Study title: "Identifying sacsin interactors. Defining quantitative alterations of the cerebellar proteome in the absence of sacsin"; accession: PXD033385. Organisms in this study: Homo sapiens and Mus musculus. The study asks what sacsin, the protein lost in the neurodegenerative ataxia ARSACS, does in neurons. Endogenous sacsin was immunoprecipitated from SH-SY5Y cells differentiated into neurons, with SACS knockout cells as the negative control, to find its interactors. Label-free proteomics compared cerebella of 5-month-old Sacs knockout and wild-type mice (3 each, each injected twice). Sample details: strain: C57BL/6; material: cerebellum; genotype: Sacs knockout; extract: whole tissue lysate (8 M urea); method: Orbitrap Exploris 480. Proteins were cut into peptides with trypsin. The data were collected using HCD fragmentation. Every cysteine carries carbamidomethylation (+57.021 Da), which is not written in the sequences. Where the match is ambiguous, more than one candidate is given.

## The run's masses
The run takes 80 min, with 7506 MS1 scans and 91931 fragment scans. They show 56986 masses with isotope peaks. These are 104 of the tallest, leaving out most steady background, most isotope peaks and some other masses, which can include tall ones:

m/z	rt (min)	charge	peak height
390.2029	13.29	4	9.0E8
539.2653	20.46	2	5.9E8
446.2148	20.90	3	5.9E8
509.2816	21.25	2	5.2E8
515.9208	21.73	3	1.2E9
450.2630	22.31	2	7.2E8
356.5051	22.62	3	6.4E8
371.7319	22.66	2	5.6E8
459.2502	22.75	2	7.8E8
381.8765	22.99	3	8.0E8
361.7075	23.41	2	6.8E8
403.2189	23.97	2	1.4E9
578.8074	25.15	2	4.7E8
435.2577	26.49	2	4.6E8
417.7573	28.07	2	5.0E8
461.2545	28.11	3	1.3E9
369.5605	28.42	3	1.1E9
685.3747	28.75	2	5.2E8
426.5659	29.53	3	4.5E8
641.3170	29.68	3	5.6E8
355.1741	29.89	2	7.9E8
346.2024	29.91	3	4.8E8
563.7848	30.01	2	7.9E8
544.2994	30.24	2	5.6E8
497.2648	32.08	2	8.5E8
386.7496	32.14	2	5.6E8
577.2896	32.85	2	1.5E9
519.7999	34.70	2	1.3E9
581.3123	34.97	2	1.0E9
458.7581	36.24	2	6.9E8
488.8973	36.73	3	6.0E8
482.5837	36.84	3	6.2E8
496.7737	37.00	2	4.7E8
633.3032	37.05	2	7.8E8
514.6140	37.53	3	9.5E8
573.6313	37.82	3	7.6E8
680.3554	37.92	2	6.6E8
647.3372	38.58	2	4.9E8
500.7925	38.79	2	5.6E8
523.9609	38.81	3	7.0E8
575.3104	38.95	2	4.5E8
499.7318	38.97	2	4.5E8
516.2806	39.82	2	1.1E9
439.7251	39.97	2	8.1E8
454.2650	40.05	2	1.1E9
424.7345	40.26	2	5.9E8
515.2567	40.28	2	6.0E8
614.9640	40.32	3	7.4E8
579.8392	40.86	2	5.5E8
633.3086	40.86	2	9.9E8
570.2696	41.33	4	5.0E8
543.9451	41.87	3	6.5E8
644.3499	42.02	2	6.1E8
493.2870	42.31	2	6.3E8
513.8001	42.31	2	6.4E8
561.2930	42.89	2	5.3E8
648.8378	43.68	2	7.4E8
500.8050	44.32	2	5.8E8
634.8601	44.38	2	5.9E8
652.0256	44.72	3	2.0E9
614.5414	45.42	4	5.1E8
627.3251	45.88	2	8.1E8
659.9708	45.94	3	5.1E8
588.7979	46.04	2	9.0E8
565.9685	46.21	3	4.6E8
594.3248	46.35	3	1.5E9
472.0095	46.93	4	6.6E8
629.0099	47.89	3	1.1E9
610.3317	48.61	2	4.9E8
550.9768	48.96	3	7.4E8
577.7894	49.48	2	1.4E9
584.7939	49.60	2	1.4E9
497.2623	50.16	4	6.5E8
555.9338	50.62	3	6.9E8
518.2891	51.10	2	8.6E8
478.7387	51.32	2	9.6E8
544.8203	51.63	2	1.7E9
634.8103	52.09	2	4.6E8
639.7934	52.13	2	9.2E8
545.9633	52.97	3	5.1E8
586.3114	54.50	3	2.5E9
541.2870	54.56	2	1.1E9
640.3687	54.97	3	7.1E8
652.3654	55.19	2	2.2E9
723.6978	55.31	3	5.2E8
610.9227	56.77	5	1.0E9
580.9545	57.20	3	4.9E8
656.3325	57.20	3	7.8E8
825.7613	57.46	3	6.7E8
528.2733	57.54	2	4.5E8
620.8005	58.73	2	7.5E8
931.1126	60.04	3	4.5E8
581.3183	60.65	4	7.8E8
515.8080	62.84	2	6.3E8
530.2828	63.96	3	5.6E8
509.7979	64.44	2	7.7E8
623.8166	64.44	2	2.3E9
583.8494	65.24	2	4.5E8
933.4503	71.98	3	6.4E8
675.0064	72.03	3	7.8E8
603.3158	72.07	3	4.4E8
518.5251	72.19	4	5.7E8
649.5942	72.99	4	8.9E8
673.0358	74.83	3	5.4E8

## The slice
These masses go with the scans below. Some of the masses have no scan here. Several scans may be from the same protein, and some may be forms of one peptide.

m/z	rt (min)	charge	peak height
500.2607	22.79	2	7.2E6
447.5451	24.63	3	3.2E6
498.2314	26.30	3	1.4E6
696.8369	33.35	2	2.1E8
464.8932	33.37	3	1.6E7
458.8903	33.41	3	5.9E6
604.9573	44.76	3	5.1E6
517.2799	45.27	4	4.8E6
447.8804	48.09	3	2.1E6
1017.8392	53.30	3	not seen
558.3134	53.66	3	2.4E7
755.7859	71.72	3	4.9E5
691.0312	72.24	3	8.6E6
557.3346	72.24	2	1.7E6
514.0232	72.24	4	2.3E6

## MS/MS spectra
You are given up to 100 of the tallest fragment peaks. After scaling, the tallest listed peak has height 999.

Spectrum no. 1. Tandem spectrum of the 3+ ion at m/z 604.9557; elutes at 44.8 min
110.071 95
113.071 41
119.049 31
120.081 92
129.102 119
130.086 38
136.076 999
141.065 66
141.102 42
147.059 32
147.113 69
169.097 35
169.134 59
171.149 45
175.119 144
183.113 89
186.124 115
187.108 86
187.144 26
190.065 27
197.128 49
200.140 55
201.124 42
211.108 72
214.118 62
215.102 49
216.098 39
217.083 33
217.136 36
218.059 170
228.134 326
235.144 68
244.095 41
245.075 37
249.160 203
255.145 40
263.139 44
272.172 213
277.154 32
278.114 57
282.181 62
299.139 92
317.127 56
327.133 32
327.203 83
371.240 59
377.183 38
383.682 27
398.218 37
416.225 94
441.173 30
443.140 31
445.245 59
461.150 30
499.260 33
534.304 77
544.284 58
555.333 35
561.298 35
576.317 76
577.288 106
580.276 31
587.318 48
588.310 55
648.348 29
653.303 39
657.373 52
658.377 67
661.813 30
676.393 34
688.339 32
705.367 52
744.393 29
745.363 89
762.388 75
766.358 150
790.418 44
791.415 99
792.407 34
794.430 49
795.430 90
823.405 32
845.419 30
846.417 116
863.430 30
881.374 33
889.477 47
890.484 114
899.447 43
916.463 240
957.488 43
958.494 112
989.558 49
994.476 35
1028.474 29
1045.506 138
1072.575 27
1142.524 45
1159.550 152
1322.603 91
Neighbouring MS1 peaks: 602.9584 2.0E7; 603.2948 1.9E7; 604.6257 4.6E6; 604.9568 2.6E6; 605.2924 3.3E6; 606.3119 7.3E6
Peak identities: -
Hits: none found

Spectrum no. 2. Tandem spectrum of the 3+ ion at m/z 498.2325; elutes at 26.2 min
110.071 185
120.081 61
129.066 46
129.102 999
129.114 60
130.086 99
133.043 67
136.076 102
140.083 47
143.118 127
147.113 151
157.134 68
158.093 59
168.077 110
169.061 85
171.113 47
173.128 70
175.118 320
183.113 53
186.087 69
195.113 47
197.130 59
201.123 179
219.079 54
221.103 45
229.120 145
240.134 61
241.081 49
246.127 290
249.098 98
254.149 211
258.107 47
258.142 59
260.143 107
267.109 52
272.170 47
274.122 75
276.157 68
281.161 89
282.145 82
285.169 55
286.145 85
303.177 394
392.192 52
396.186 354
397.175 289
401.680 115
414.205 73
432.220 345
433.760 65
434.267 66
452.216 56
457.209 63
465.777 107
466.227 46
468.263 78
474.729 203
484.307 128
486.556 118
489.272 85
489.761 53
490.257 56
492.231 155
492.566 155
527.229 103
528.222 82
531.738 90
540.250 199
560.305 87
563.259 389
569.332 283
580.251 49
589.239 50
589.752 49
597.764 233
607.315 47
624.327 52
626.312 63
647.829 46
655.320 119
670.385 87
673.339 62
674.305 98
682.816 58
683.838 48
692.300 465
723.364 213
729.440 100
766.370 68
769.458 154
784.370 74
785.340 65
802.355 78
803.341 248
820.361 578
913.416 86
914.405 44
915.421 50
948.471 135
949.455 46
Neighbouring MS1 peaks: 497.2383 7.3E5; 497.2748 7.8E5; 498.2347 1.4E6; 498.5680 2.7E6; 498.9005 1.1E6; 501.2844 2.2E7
Peak identities: 175.118 = y1 +R, 303.177 = y2 +Q, 432.220 = y3 +E, 563.259 = y4 +M, 692.300 = y5 +E, 820.361 = y6 +Q, 474.729 = y7++ +K, 540.250 = y8++ +M, 597.764 = y9++ +D, 682.816 = y11++ +GI, 186.087 = b2 +QG, 414.205 = b4 +ID, 673.339 = b6 +MK, 285.169 = y2-H2O, 286.145 = y2-NH3, 802.355 = y6-H2O, 803.341 = y6-NH3, 401.680 = y6-H2O++, 531.738 = y8-NH3++, 168.077 = b2-H2O, 169.061 = b2-NH3, 281.161 = b3-H2O, 282.145 = b3-NH3, 396.186 = b4-H2O, 397.175 = b4-NH3, 527.229 = b5-H2O, 655.320 = b6-H2O, 784.370 = b7-NH3, 392.192 = b7-H2O++, 913.416 = b8-NH3, 457.209 = b8-NH3++, 158.093 = a2, 492.231 = prec-H2O+++, 492.566 = prec-NH3+++, 143.118 = int(GI-CO), 171.113 = int(GI), 201.123 = int(ID-CO), 229.120 = int(ID), 258.107 = int(QE), 260.143 = int(MK), 129.114 = imm(R)
Hits: {"QGIDMKQEMEQR": "99%"}
Source protein: Kinesin-like protein KIF1A (Kif1a, P33173)

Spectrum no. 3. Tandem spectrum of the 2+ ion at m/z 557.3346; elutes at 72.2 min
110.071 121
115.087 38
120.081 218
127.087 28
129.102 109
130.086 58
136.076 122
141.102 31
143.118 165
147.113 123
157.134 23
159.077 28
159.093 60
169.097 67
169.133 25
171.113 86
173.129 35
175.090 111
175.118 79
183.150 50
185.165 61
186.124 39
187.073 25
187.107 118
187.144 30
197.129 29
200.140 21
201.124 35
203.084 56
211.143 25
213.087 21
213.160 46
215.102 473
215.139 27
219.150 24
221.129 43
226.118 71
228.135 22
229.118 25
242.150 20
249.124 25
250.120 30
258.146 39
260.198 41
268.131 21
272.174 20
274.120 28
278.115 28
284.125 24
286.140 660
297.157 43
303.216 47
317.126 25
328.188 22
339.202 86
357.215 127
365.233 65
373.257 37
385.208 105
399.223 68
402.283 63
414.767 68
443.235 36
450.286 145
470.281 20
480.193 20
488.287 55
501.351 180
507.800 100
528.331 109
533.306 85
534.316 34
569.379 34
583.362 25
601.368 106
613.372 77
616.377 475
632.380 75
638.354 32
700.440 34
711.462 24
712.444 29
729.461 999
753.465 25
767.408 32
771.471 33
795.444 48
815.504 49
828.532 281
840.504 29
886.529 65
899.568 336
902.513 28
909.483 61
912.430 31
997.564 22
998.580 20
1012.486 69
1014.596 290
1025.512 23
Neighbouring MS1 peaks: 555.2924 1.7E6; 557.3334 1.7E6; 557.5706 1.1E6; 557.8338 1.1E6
Peak identities: 147.113 = y1 +K, 303.216 = y2 +R, 402.283 = y3 +V, 501.351 = y4 +V, 616.377 = y5 +D, 729.461 = y6 +L, 365.233 = y6++, 828.532 = y7 +V, 414.767 = y7++, 899.568 = y8 +A, 450.286 = y8++, 1014.596 = y9 +D, 507.800 = y9++, 215.102 = b2 +VD, 286.140 = b3 +A, 385.208 = b4 +V, 129.102 = y1-H2O, 130.086 = y1-NH3, 997.564 = y9-NH3, 268.131 = b3-H2O, 187.107 = a2, 258.146 = a3, 357.215 = a4, 143.118 = int(AV-CO), 159.077 = int(DA-CO), 171.113 = int(AV), 185.165 = int(VL-CO), 187.073 = int(DA), 201.124 = int(LD-CO), 213.160 = int(VL), 229.118 = int(LD), 328.188 = int(VLD), 399.223 = int(DAVL)
Hits: {"VDAVLDVVRK": "99%"}
Source protein: Tubulin beta-4A chain (Tubb4a, Q9D6F9) (or a close relative)

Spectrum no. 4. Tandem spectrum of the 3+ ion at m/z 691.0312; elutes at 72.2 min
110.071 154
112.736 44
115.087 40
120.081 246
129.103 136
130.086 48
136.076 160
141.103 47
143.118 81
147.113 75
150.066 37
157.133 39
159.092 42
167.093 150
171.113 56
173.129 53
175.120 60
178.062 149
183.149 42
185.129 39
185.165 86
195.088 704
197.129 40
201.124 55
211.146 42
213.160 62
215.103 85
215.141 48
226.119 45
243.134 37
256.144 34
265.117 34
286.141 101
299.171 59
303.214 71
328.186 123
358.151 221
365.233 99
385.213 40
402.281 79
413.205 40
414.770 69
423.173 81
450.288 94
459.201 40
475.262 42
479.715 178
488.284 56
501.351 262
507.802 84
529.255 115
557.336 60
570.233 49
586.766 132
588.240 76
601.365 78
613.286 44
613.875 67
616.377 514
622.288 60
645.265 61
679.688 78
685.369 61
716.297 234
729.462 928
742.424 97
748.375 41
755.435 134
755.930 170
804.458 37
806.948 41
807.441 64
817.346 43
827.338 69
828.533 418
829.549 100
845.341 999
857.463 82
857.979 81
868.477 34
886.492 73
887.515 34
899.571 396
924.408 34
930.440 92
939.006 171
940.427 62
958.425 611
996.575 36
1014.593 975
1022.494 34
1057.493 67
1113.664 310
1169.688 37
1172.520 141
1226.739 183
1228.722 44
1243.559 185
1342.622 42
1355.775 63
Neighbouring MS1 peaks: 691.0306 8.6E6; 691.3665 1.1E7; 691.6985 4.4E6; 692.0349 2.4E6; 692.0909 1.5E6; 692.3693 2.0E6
Against scan 3, the neutral mass is about 957.42 Da heavier. The peaks in common include that scan's y6, y6++, y7, y7++, y8, y8++, y9 and y9++. Moved by the same mass: that scan's b2 to 1172.520 (b11 here), b3 to 1243.559 (b12 here), b4 to 1342.622 (b13 here).
Peak identities: 147.113 = y1 +K, 303.214 = y2 +R, 402.281 = y3 +V, 501.351 = y4 +V, 616.377 = y5 +D, 729.462 = y6 +L, 365.233 = y6++, 828.533 = y7 +V, 414.770 = y7++, 899.571 = y8 +A, 450.288 = y8++, 1014.593 = y9 +D, 507.802 = y9++, 1113.664 = y10 +V, 557.336 = y10++, 1226.739 = y11 +L, 613.875 = y11++, 1355.775 = y12 +E, 742.424 = y14++ +GA, 806.948 = y15++ +E, 857.463 = y16++ +T, 939.006 = y17++ +Y, 195.088 = b2 +GH, 358.151 = b3 +Y, 459.201 = b4 +T, 588.240 = b5 +E, 645.265 = b6 +G, 716.297 = b7 +A, 845.341 = b8 +E, 423.173 = b8++, 958.425 = b9 +L, 479.715 = b9++, 1057.493 = b10 +V, 529.255 = b10++, 1172.520 = b11 +D, 586.766 = b11++, 1243.559 = b12 +A, 622.288 = b12++, 1342.622 = b13 +V, 129.103 = y1-H2O, 130.086 = y1-NH3, 996.575 = y9-H2O, 570.233 = b5-H2O, 827.338 = b8-H2O, 940.427 = b9-H2O, 613.286 = b12-H2O++, 167.093 = a2, 817.346 = a8, 143.118 = int(AV-CO), 171.113 = int(AV), 185.165 = int(LV-CO), 213.160 = int(LV), 215.103 = int(VD), 215.141 = int(EL-CO), 243.134 = int(EL), 265.117 = int(YT), 286.141 = int(VDA), 328.186 = int(LVD), 110.071 = imm(H), 136.076 = imm(Y)
Hits: {"GHYTEGAELVDAVLDVVRK": "99%"}
Source protein: Tubulin beta-4A chain (Tubb4a, Q9D6F9) (or a close relative)

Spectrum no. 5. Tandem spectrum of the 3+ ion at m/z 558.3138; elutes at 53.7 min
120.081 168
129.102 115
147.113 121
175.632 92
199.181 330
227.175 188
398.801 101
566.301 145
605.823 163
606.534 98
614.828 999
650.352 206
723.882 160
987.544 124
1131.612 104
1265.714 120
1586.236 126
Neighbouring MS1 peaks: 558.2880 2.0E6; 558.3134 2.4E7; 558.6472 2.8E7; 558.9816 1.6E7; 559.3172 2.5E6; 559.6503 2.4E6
Peak identities: 147.113 = y1 +K, 987.544 = y8, 1131.612 = y10 +GS, 566.301 = y10++, 614.828 = y11++ +P, 650.352 = y12++ +A, 723.882 = y13++ +F, 227.175 = b2 +IL, 129.102 = y1-H2O, 605.823 = y11-H2O++, 199.181 = a2, 120.081 = imm(F)
Hits: {"ILFAPGSEEAIERLK": "90%"}
Source protein: Kinesin-like protein KIF1A (Kif1a, P33173)

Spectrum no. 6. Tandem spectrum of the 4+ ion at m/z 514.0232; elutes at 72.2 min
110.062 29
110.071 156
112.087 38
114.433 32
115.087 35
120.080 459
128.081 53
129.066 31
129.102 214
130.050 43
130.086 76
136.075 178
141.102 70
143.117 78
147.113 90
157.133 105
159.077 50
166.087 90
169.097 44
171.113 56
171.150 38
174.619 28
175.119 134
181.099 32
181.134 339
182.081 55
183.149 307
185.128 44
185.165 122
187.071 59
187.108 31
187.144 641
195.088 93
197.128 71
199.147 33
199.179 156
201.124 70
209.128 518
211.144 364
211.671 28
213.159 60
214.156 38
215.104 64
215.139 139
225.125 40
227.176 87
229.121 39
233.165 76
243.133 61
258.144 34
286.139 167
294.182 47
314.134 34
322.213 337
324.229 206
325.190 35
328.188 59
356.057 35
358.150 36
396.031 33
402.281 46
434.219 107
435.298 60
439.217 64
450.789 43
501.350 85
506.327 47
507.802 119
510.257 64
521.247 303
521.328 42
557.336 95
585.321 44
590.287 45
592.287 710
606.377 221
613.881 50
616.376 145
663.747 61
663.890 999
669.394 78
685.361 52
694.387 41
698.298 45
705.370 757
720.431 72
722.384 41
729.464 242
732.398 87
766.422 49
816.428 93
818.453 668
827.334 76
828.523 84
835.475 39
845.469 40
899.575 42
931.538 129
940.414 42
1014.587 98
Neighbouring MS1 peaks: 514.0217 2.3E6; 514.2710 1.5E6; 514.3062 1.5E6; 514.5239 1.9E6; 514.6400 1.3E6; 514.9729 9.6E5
Peak identities: 147.113 = y1 +K, 402.281 = y3 +VR, 501.350 = y4 +V, 616.376 = y5 +D, 729.464 = y6 +L, 828.523 = y7 +V, 899.575 = y8 +A, 1014.587 = y9 +D, 507.802 = y9++, 557.336 = y10++ +V, 613.881 = y11++ +L, 195.088 = b2 +GH, 358.150 = b3 +Y, 314.134 = b6++ +T[Dehydrated]EG, 698.298 = b7 +A, 827.334 = b8 +E, 940.414 = b9 +L, 129.102 = y1-H2O, 130.086 = y1-NH3, 669.394 = y12-H2O++, 110.071 = imm(H), 112.087 = imm(R-NH3), 136.075 = imm(Y)
Hits: {"GHYT[Dehydrated]EGAELVDAVLDVVRK": "15%", "GHYTEGAE[Dehydrated]LVDAVLDVVRK": "15%", "GHYTE[Dehydrated]GAELVDAVLDVVRK": "5%"}
Localization is not certain.
Source protein: Tubulin beta-4A chain (Tubb4a, Q9D6F9) (or a close relative), if the peptide is right

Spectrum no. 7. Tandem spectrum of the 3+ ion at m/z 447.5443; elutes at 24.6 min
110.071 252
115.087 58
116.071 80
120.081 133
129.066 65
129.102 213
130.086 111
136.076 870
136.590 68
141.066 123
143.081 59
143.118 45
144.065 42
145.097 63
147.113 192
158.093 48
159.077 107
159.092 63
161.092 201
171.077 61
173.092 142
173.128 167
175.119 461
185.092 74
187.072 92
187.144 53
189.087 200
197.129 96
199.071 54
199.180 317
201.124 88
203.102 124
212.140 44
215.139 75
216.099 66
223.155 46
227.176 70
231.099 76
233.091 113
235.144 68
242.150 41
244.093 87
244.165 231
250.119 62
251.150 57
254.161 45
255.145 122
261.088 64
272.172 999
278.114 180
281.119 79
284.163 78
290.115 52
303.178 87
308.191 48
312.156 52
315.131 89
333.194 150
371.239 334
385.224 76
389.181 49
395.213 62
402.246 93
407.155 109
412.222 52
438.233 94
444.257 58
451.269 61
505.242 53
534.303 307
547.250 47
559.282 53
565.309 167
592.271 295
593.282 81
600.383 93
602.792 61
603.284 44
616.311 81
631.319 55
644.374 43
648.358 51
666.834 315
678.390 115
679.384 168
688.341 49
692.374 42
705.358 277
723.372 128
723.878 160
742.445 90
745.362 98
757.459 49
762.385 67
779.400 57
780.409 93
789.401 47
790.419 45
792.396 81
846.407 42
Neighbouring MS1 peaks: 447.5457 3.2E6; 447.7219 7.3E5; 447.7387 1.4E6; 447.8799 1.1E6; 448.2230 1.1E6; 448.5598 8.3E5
Peak identities: 175.119 = y1 +R, 272.172 = y2 +P, 136.590 = y2++, 371.239 = y3 +V, 534.303 = y4 +Y, 762.385 = y7 +GGN, 278.114 = b2 +YN, 407.155 = b3 +E, 158.093 = y1-NH3, 254.161 = y2-H2O, 255.145 = y2-NH3, 631.319 = y5-NH3, 688.341 = y6-NH3, 745.362 = y7-NH3, 846.407 = y8-NH3, 261.088 = b2-NH3, 250.119 = a2, 216.099 = int(TGG), 315.131 = int(NEA), 136.076 = imm(Y)
Hits: {"YNEATGGNYVPR": "99%"}
Source protein: Tubulin beta-4A chain (Tubb4a, Q9D6F9)

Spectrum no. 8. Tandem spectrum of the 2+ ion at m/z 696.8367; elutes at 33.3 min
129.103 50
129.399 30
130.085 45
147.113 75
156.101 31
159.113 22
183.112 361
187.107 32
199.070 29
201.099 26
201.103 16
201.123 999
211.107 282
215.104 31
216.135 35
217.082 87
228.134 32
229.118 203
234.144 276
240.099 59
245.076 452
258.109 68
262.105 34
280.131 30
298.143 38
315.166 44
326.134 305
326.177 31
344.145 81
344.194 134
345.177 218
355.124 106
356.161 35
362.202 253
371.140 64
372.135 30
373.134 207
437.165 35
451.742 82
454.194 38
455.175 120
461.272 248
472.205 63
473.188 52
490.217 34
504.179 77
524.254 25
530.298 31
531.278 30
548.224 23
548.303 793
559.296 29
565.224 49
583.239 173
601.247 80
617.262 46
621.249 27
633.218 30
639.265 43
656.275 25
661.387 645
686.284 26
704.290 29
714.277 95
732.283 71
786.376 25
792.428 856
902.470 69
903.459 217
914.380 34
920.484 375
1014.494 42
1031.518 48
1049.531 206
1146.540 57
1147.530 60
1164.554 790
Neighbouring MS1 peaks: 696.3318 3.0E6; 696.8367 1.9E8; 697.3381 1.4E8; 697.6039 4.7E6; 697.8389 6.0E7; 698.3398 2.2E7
Peak identities: 147.113 = y1 +K, 234.144 = y2 +S, 362.202 = y3 +Q, 461.272 = y4 +V, 548.303 = y5 +S, 661.387 = y6 +L, 792.428 = y7 +M, 920.484 = y8 +Q, 1049.531 = y9 +E, 1164.554 = y10 +D, 229.118 = b2 +EV, 344.145 = b3 +D, 473.188 = b4 +E, 601.247 = b5 +Q, 732.283 = b6 +M, 129.103 = y1-H2O, 130.085 = y1-NH3, 216.135 = y2-H2O, 344.194 = y3-H2O, 345.177 = y3-NH3, 530.298 = y5-H2O, 531.278 = y5-NH3, 902.470 = y8-H2O, 903.459 = y8-NH3, 451.742 = y8-H2O++, 1031.518 = y9-H2O, 1146.540 = y10-H2O, 1147.530 = y10-NH3, 211.107 = b2-H2O, 326.134 = b3-H2O, 455.175 = b4-H2O, 583.239 = b5-H2O, 714.277 = b6-H2O, 201.123 = a2, 704.290 = a6, 159.113 = int(SV-CO), 187.107 = int(SV), 215.104 = int(VD), 217.082 = int(DE-CO), 228.134 = int(VQ), 240.099 = int(EQ-H2O), 245.076 = int(DE), 258.109 = int(EQ), 315.166 = int(SVQ), 355.124 = int(DEQ-H2O), 373.134 = int(DEQ), 472.205 = int(VDEQ), 504.179 = int(DEQM)
Hits: {"EVDEQMLSVQSK": "99%"}
Source protein: Tubulin beta-4A chain (Tubb4a, Q9D6F9)

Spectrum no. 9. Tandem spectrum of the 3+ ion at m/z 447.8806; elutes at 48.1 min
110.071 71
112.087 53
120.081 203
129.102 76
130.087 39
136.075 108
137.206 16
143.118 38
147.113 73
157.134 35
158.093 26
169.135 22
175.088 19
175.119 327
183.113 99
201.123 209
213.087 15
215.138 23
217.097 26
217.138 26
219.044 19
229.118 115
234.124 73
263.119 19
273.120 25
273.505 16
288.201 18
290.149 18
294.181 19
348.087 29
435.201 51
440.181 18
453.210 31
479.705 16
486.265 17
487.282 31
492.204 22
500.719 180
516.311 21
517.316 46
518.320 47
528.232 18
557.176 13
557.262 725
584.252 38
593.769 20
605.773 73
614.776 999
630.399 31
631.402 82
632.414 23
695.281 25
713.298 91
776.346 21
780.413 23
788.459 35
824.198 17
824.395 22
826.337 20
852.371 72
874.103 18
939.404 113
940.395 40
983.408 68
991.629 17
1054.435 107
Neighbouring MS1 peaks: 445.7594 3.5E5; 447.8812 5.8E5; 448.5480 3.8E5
Peak identities: 175.119 = y1 +R, 290.149 = y2 +D, 453.210 = y3 +Y, 584.252 = y4 +M, 713.298 = y5 +E, 435.201 = y6++ +R, 500.719 = y7++ +M, 557.262 = y8++ +L, 614.776 = y9++ +D, 229.118 = b2 +LD, 158.093 = y1-NH3, 273.120 = y2-NH3, 695.281 = y5-H2O, 852.371 = y6-NH3, 983.408 = y7-NH3, 492.204 = y7-NH3++, 605.773 = y9-H2O++, 201.123 = a2, 112.087 = imm(R-NH3), 136.075 = imm(Y)
Hits: {"LDLMREMYDR": "99%"}
Source protein: Kinesin-like protein KIF1A (Kif1a, P33173) (or a close relative)

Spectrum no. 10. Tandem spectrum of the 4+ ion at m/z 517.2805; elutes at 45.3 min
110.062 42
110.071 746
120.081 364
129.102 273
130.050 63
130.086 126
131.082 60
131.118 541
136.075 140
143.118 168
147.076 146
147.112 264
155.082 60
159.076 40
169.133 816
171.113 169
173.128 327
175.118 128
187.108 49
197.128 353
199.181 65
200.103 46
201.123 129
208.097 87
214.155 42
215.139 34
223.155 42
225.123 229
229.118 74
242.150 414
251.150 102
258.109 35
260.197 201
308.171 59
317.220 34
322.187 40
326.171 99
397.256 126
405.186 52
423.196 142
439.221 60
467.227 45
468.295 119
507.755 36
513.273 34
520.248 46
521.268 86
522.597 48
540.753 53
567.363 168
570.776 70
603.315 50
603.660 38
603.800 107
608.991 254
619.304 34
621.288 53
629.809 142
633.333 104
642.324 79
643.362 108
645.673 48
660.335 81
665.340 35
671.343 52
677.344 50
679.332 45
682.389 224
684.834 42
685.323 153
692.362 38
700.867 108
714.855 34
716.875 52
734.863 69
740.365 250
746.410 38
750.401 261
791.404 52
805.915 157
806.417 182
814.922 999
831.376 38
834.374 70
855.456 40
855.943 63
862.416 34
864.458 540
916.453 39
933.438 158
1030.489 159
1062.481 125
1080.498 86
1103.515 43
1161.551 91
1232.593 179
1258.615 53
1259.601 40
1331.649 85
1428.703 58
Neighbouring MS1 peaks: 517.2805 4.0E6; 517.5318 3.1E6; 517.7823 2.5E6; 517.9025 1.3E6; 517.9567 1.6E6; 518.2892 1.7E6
Peak identities: 147.112 = y1 +K, 260.197 = y2 +L, 397.256 = y3 +H, 468.295 = y4 +A, 567.363 = y5 +V, 682.389 = y6 +D, 700.867 = y12++, 750.401 = y13++ +V, 814.922 = y14++ +E, 864.458 = y15++ +V, 608.991 = y16+++ +P, 242.150 = b2 +IQ, 129.102 = y1-H2O, 130.086 = y1-NH3, 692.362 = y12-NH3++, 805.915 = y14-H2O++, 806.417 = y14-NH3++, 855.456 = y15-H2O++, 855.943 = y15-NH3++, 225.123 = b2-NH3, 791.404 = b14-NH3++, 214.155 = a2, 143.118 = int(VA-CO), 169.133 = int(PV-CO), 171.113 = int(VA), 197.128 = int(PV), 201.123 = int(VE-CO), 223.155 = int(HL-CO), 229.118 = int(VE), 251.150 = int(HL), 308.171 = int(VAH), 322.187 = int(AHL), 326.171 = int(PVE), 110.071 = imm(H), 136.075 = imm(Y)
Hits: {"IQPVEVDRYGNIDVAHLK": "99%"}
Source protein: Glycine dehydrogenase (decarboxylating), mitochondrial (Gldc, Q91W43)
Another precursor seems to contribute: EHGVPILISEIHPGQPADR (4+), giving 175.118 = y1, 423.196 = b4, 520.248 = b5, 633.333 = b6, 740.365 = y7

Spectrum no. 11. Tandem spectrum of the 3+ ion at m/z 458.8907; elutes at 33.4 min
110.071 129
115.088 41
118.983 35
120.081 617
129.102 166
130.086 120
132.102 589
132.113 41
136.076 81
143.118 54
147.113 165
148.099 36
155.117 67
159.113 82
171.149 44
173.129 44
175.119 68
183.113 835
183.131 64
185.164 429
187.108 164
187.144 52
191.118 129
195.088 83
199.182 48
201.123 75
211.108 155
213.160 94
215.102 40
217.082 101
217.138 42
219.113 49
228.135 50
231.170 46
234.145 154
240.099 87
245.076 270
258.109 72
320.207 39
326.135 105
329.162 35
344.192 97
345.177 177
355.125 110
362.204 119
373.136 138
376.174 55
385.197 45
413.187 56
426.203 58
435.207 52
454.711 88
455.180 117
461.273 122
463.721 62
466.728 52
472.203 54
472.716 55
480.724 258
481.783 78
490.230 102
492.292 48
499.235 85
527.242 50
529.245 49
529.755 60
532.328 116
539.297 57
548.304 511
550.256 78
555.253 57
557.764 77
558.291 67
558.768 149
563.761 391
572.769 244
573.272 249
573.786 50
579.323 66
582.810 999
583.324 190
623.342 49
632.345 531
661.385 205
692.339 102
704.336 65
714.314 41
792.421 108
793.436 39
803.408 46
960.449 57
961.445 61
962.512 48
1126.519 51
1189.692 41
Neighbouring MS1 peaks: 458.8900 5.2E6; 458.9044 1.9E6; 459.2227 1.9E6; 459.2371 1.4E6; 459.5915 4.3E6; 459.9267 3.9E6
Peak identities: 147.113 = y1 +K, 234.145 = y2 +S, 362.204 = y3 +Q, 461.273 = y4 +V, 548.304 = y5 +S, 661.385 = y6 +L, 792.421 = y7 +M, 455.180 = b4, 129.102 = y1-H2O, 130.086 = y1-NH3, 344.192 = y3-H2O, 345.177 = y3-NH3, 211.108 = b2-H2O, 326.135 = b3-H2O, 201.123 = a2
Hits: {"EVDE[Dehydrated]QMLSVQSK": "45%", "EVD[Dehydrated]EQMLSVQSK": "25%", "E[Dehydrated]VDEQMLSVQSK": "15%"}
Localization is not certain.
Source protein: Tubulin beta-4A chain (Tubb4a, Q9D6F9)

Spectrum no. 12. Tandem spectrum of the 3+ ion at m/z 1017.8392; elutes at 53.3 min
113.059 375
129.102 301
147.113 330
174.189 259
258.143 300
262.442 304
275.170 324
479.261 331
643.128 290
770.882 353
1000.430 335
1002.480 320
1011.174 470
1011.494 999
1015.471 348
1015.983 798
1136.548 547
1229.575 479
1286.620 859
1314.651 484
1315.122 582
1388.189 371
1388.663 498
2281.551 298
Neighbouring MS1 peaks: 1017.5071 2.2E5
Peak identities: -
Hits: no peptide assigned

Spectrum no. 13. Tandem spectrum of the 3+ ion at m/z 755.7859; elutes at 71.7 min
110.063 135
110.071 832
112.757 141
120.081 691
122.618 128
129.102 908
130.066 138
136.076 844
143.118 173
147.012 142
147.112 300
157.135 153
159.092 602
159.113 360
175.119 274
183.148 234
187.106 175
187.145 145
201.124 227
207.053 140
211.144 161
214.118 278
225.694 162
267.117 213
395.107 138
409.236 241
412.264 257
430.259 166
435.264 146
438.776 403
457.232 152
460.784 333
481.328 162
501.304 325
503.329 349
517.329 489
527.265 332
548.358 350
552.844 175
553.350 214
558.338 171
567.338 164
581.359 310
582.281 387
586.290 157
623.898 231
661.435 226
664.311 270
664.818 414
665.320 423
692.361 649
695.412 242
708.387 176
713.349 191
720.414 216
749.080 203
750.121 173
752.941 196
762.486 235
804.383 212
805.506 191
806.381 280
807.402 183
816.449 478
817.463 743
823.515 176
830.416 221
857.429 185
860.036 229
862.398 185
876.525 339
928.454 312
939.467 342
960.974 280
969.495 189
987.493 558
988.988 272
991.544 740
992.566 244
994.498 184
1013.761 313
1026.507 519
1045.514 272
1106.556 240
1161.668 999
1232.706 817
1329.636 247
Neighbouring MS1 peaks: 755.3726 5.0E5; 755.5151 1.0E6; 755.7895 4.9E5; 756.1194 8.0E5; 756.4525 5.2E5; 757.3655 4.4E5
Peak identities: 175.119 = y1 +R, 435.264 = y3 +FL, 548.358 = y4 +L, 661.435 = y5 +I, 762.486 = y6 +T, 876.525 = y7 +N, 438.776 = y7++, 991.544 = y8 +D, 1161.668 = y10 +GL, 1232.706 = y11 +A, 823.515 = b7, 412.264 = b7++, 460.784 = b8++ +P, 517.329 = b9++ +I, 552.844 = b10++ +A, 581.359 = b11++ +G, 695.412 = b13++ +LD, 430.259 = y7-NH3++, 805.506 = b7-H2O, 750.121 = prec-NH3+++, 120.081 = imm(F), 553.350 = b10++ isotope
Hits: {"KINRLPTPIAGLDNTILFLR": "99%"}
Source protein: LIM and calponin homology domains-containing protein 1 (Limch1, Q3UH68)

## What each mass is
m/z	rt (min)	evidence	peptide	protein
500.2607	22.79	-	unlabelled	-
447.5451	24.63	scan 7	YNEATGGNYVPR	Tubb4a
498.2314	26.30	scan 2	QGIDMKQEMEQR	Kif1a
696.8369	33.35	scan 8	EVDEQMLSVQSK	Tubb4a
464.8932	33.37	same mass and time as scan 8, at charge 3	EVDEQMLSVQSK	Tubb4a
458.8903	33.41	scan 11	EVDE[Dehydrated]QMLSVQSK (site uncertain)	Tubb4a
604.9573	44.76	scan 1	unlabelled	-
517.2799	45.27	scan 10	IQPVEVDRYGNIDVAHLK	Gldc
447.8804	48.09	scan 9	LDLMREMYDR	Kif1a (or a close relative)
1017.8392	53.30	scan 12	unlabelled	-
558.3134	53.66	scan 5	ILFAPGSEEAIERLK	Kif1a
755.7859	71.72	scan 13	KINRLPTPIAGLDNTILFLR	Limch1
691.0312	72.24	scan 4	GHYTEGAELVDAVLDVVRK	Tubb4a (or a close relative)
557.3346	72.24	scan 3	VDAVLDVVRK	Tubb4a (or a close relative)
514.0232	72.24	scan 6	GHYT[Dehydrated]EGAELVDAVLDVVRK (only a guess)	Tubb4a (or a close relative), if the peptide is right

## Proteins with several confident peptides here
- Scans 2, 5 and 9: 3 peptides of Kinesin-like protein KIF1A (Kif1a, P33173). These scans cover residues 424-438, 630-641 and 809-818 of its 1695 residues. 1 of the peptides could also come from a close relative.
- Scans 3, 4, 7, 8 and 11: 4 peptides of Tubulin beta-4A chain (Tubb4a, Q9D6F9). These scans cover residues 51-62, 104-122 and 325-336 of its 444 residues. 2 of the peptides could also come from a close relative. Scan 6 may belong here too.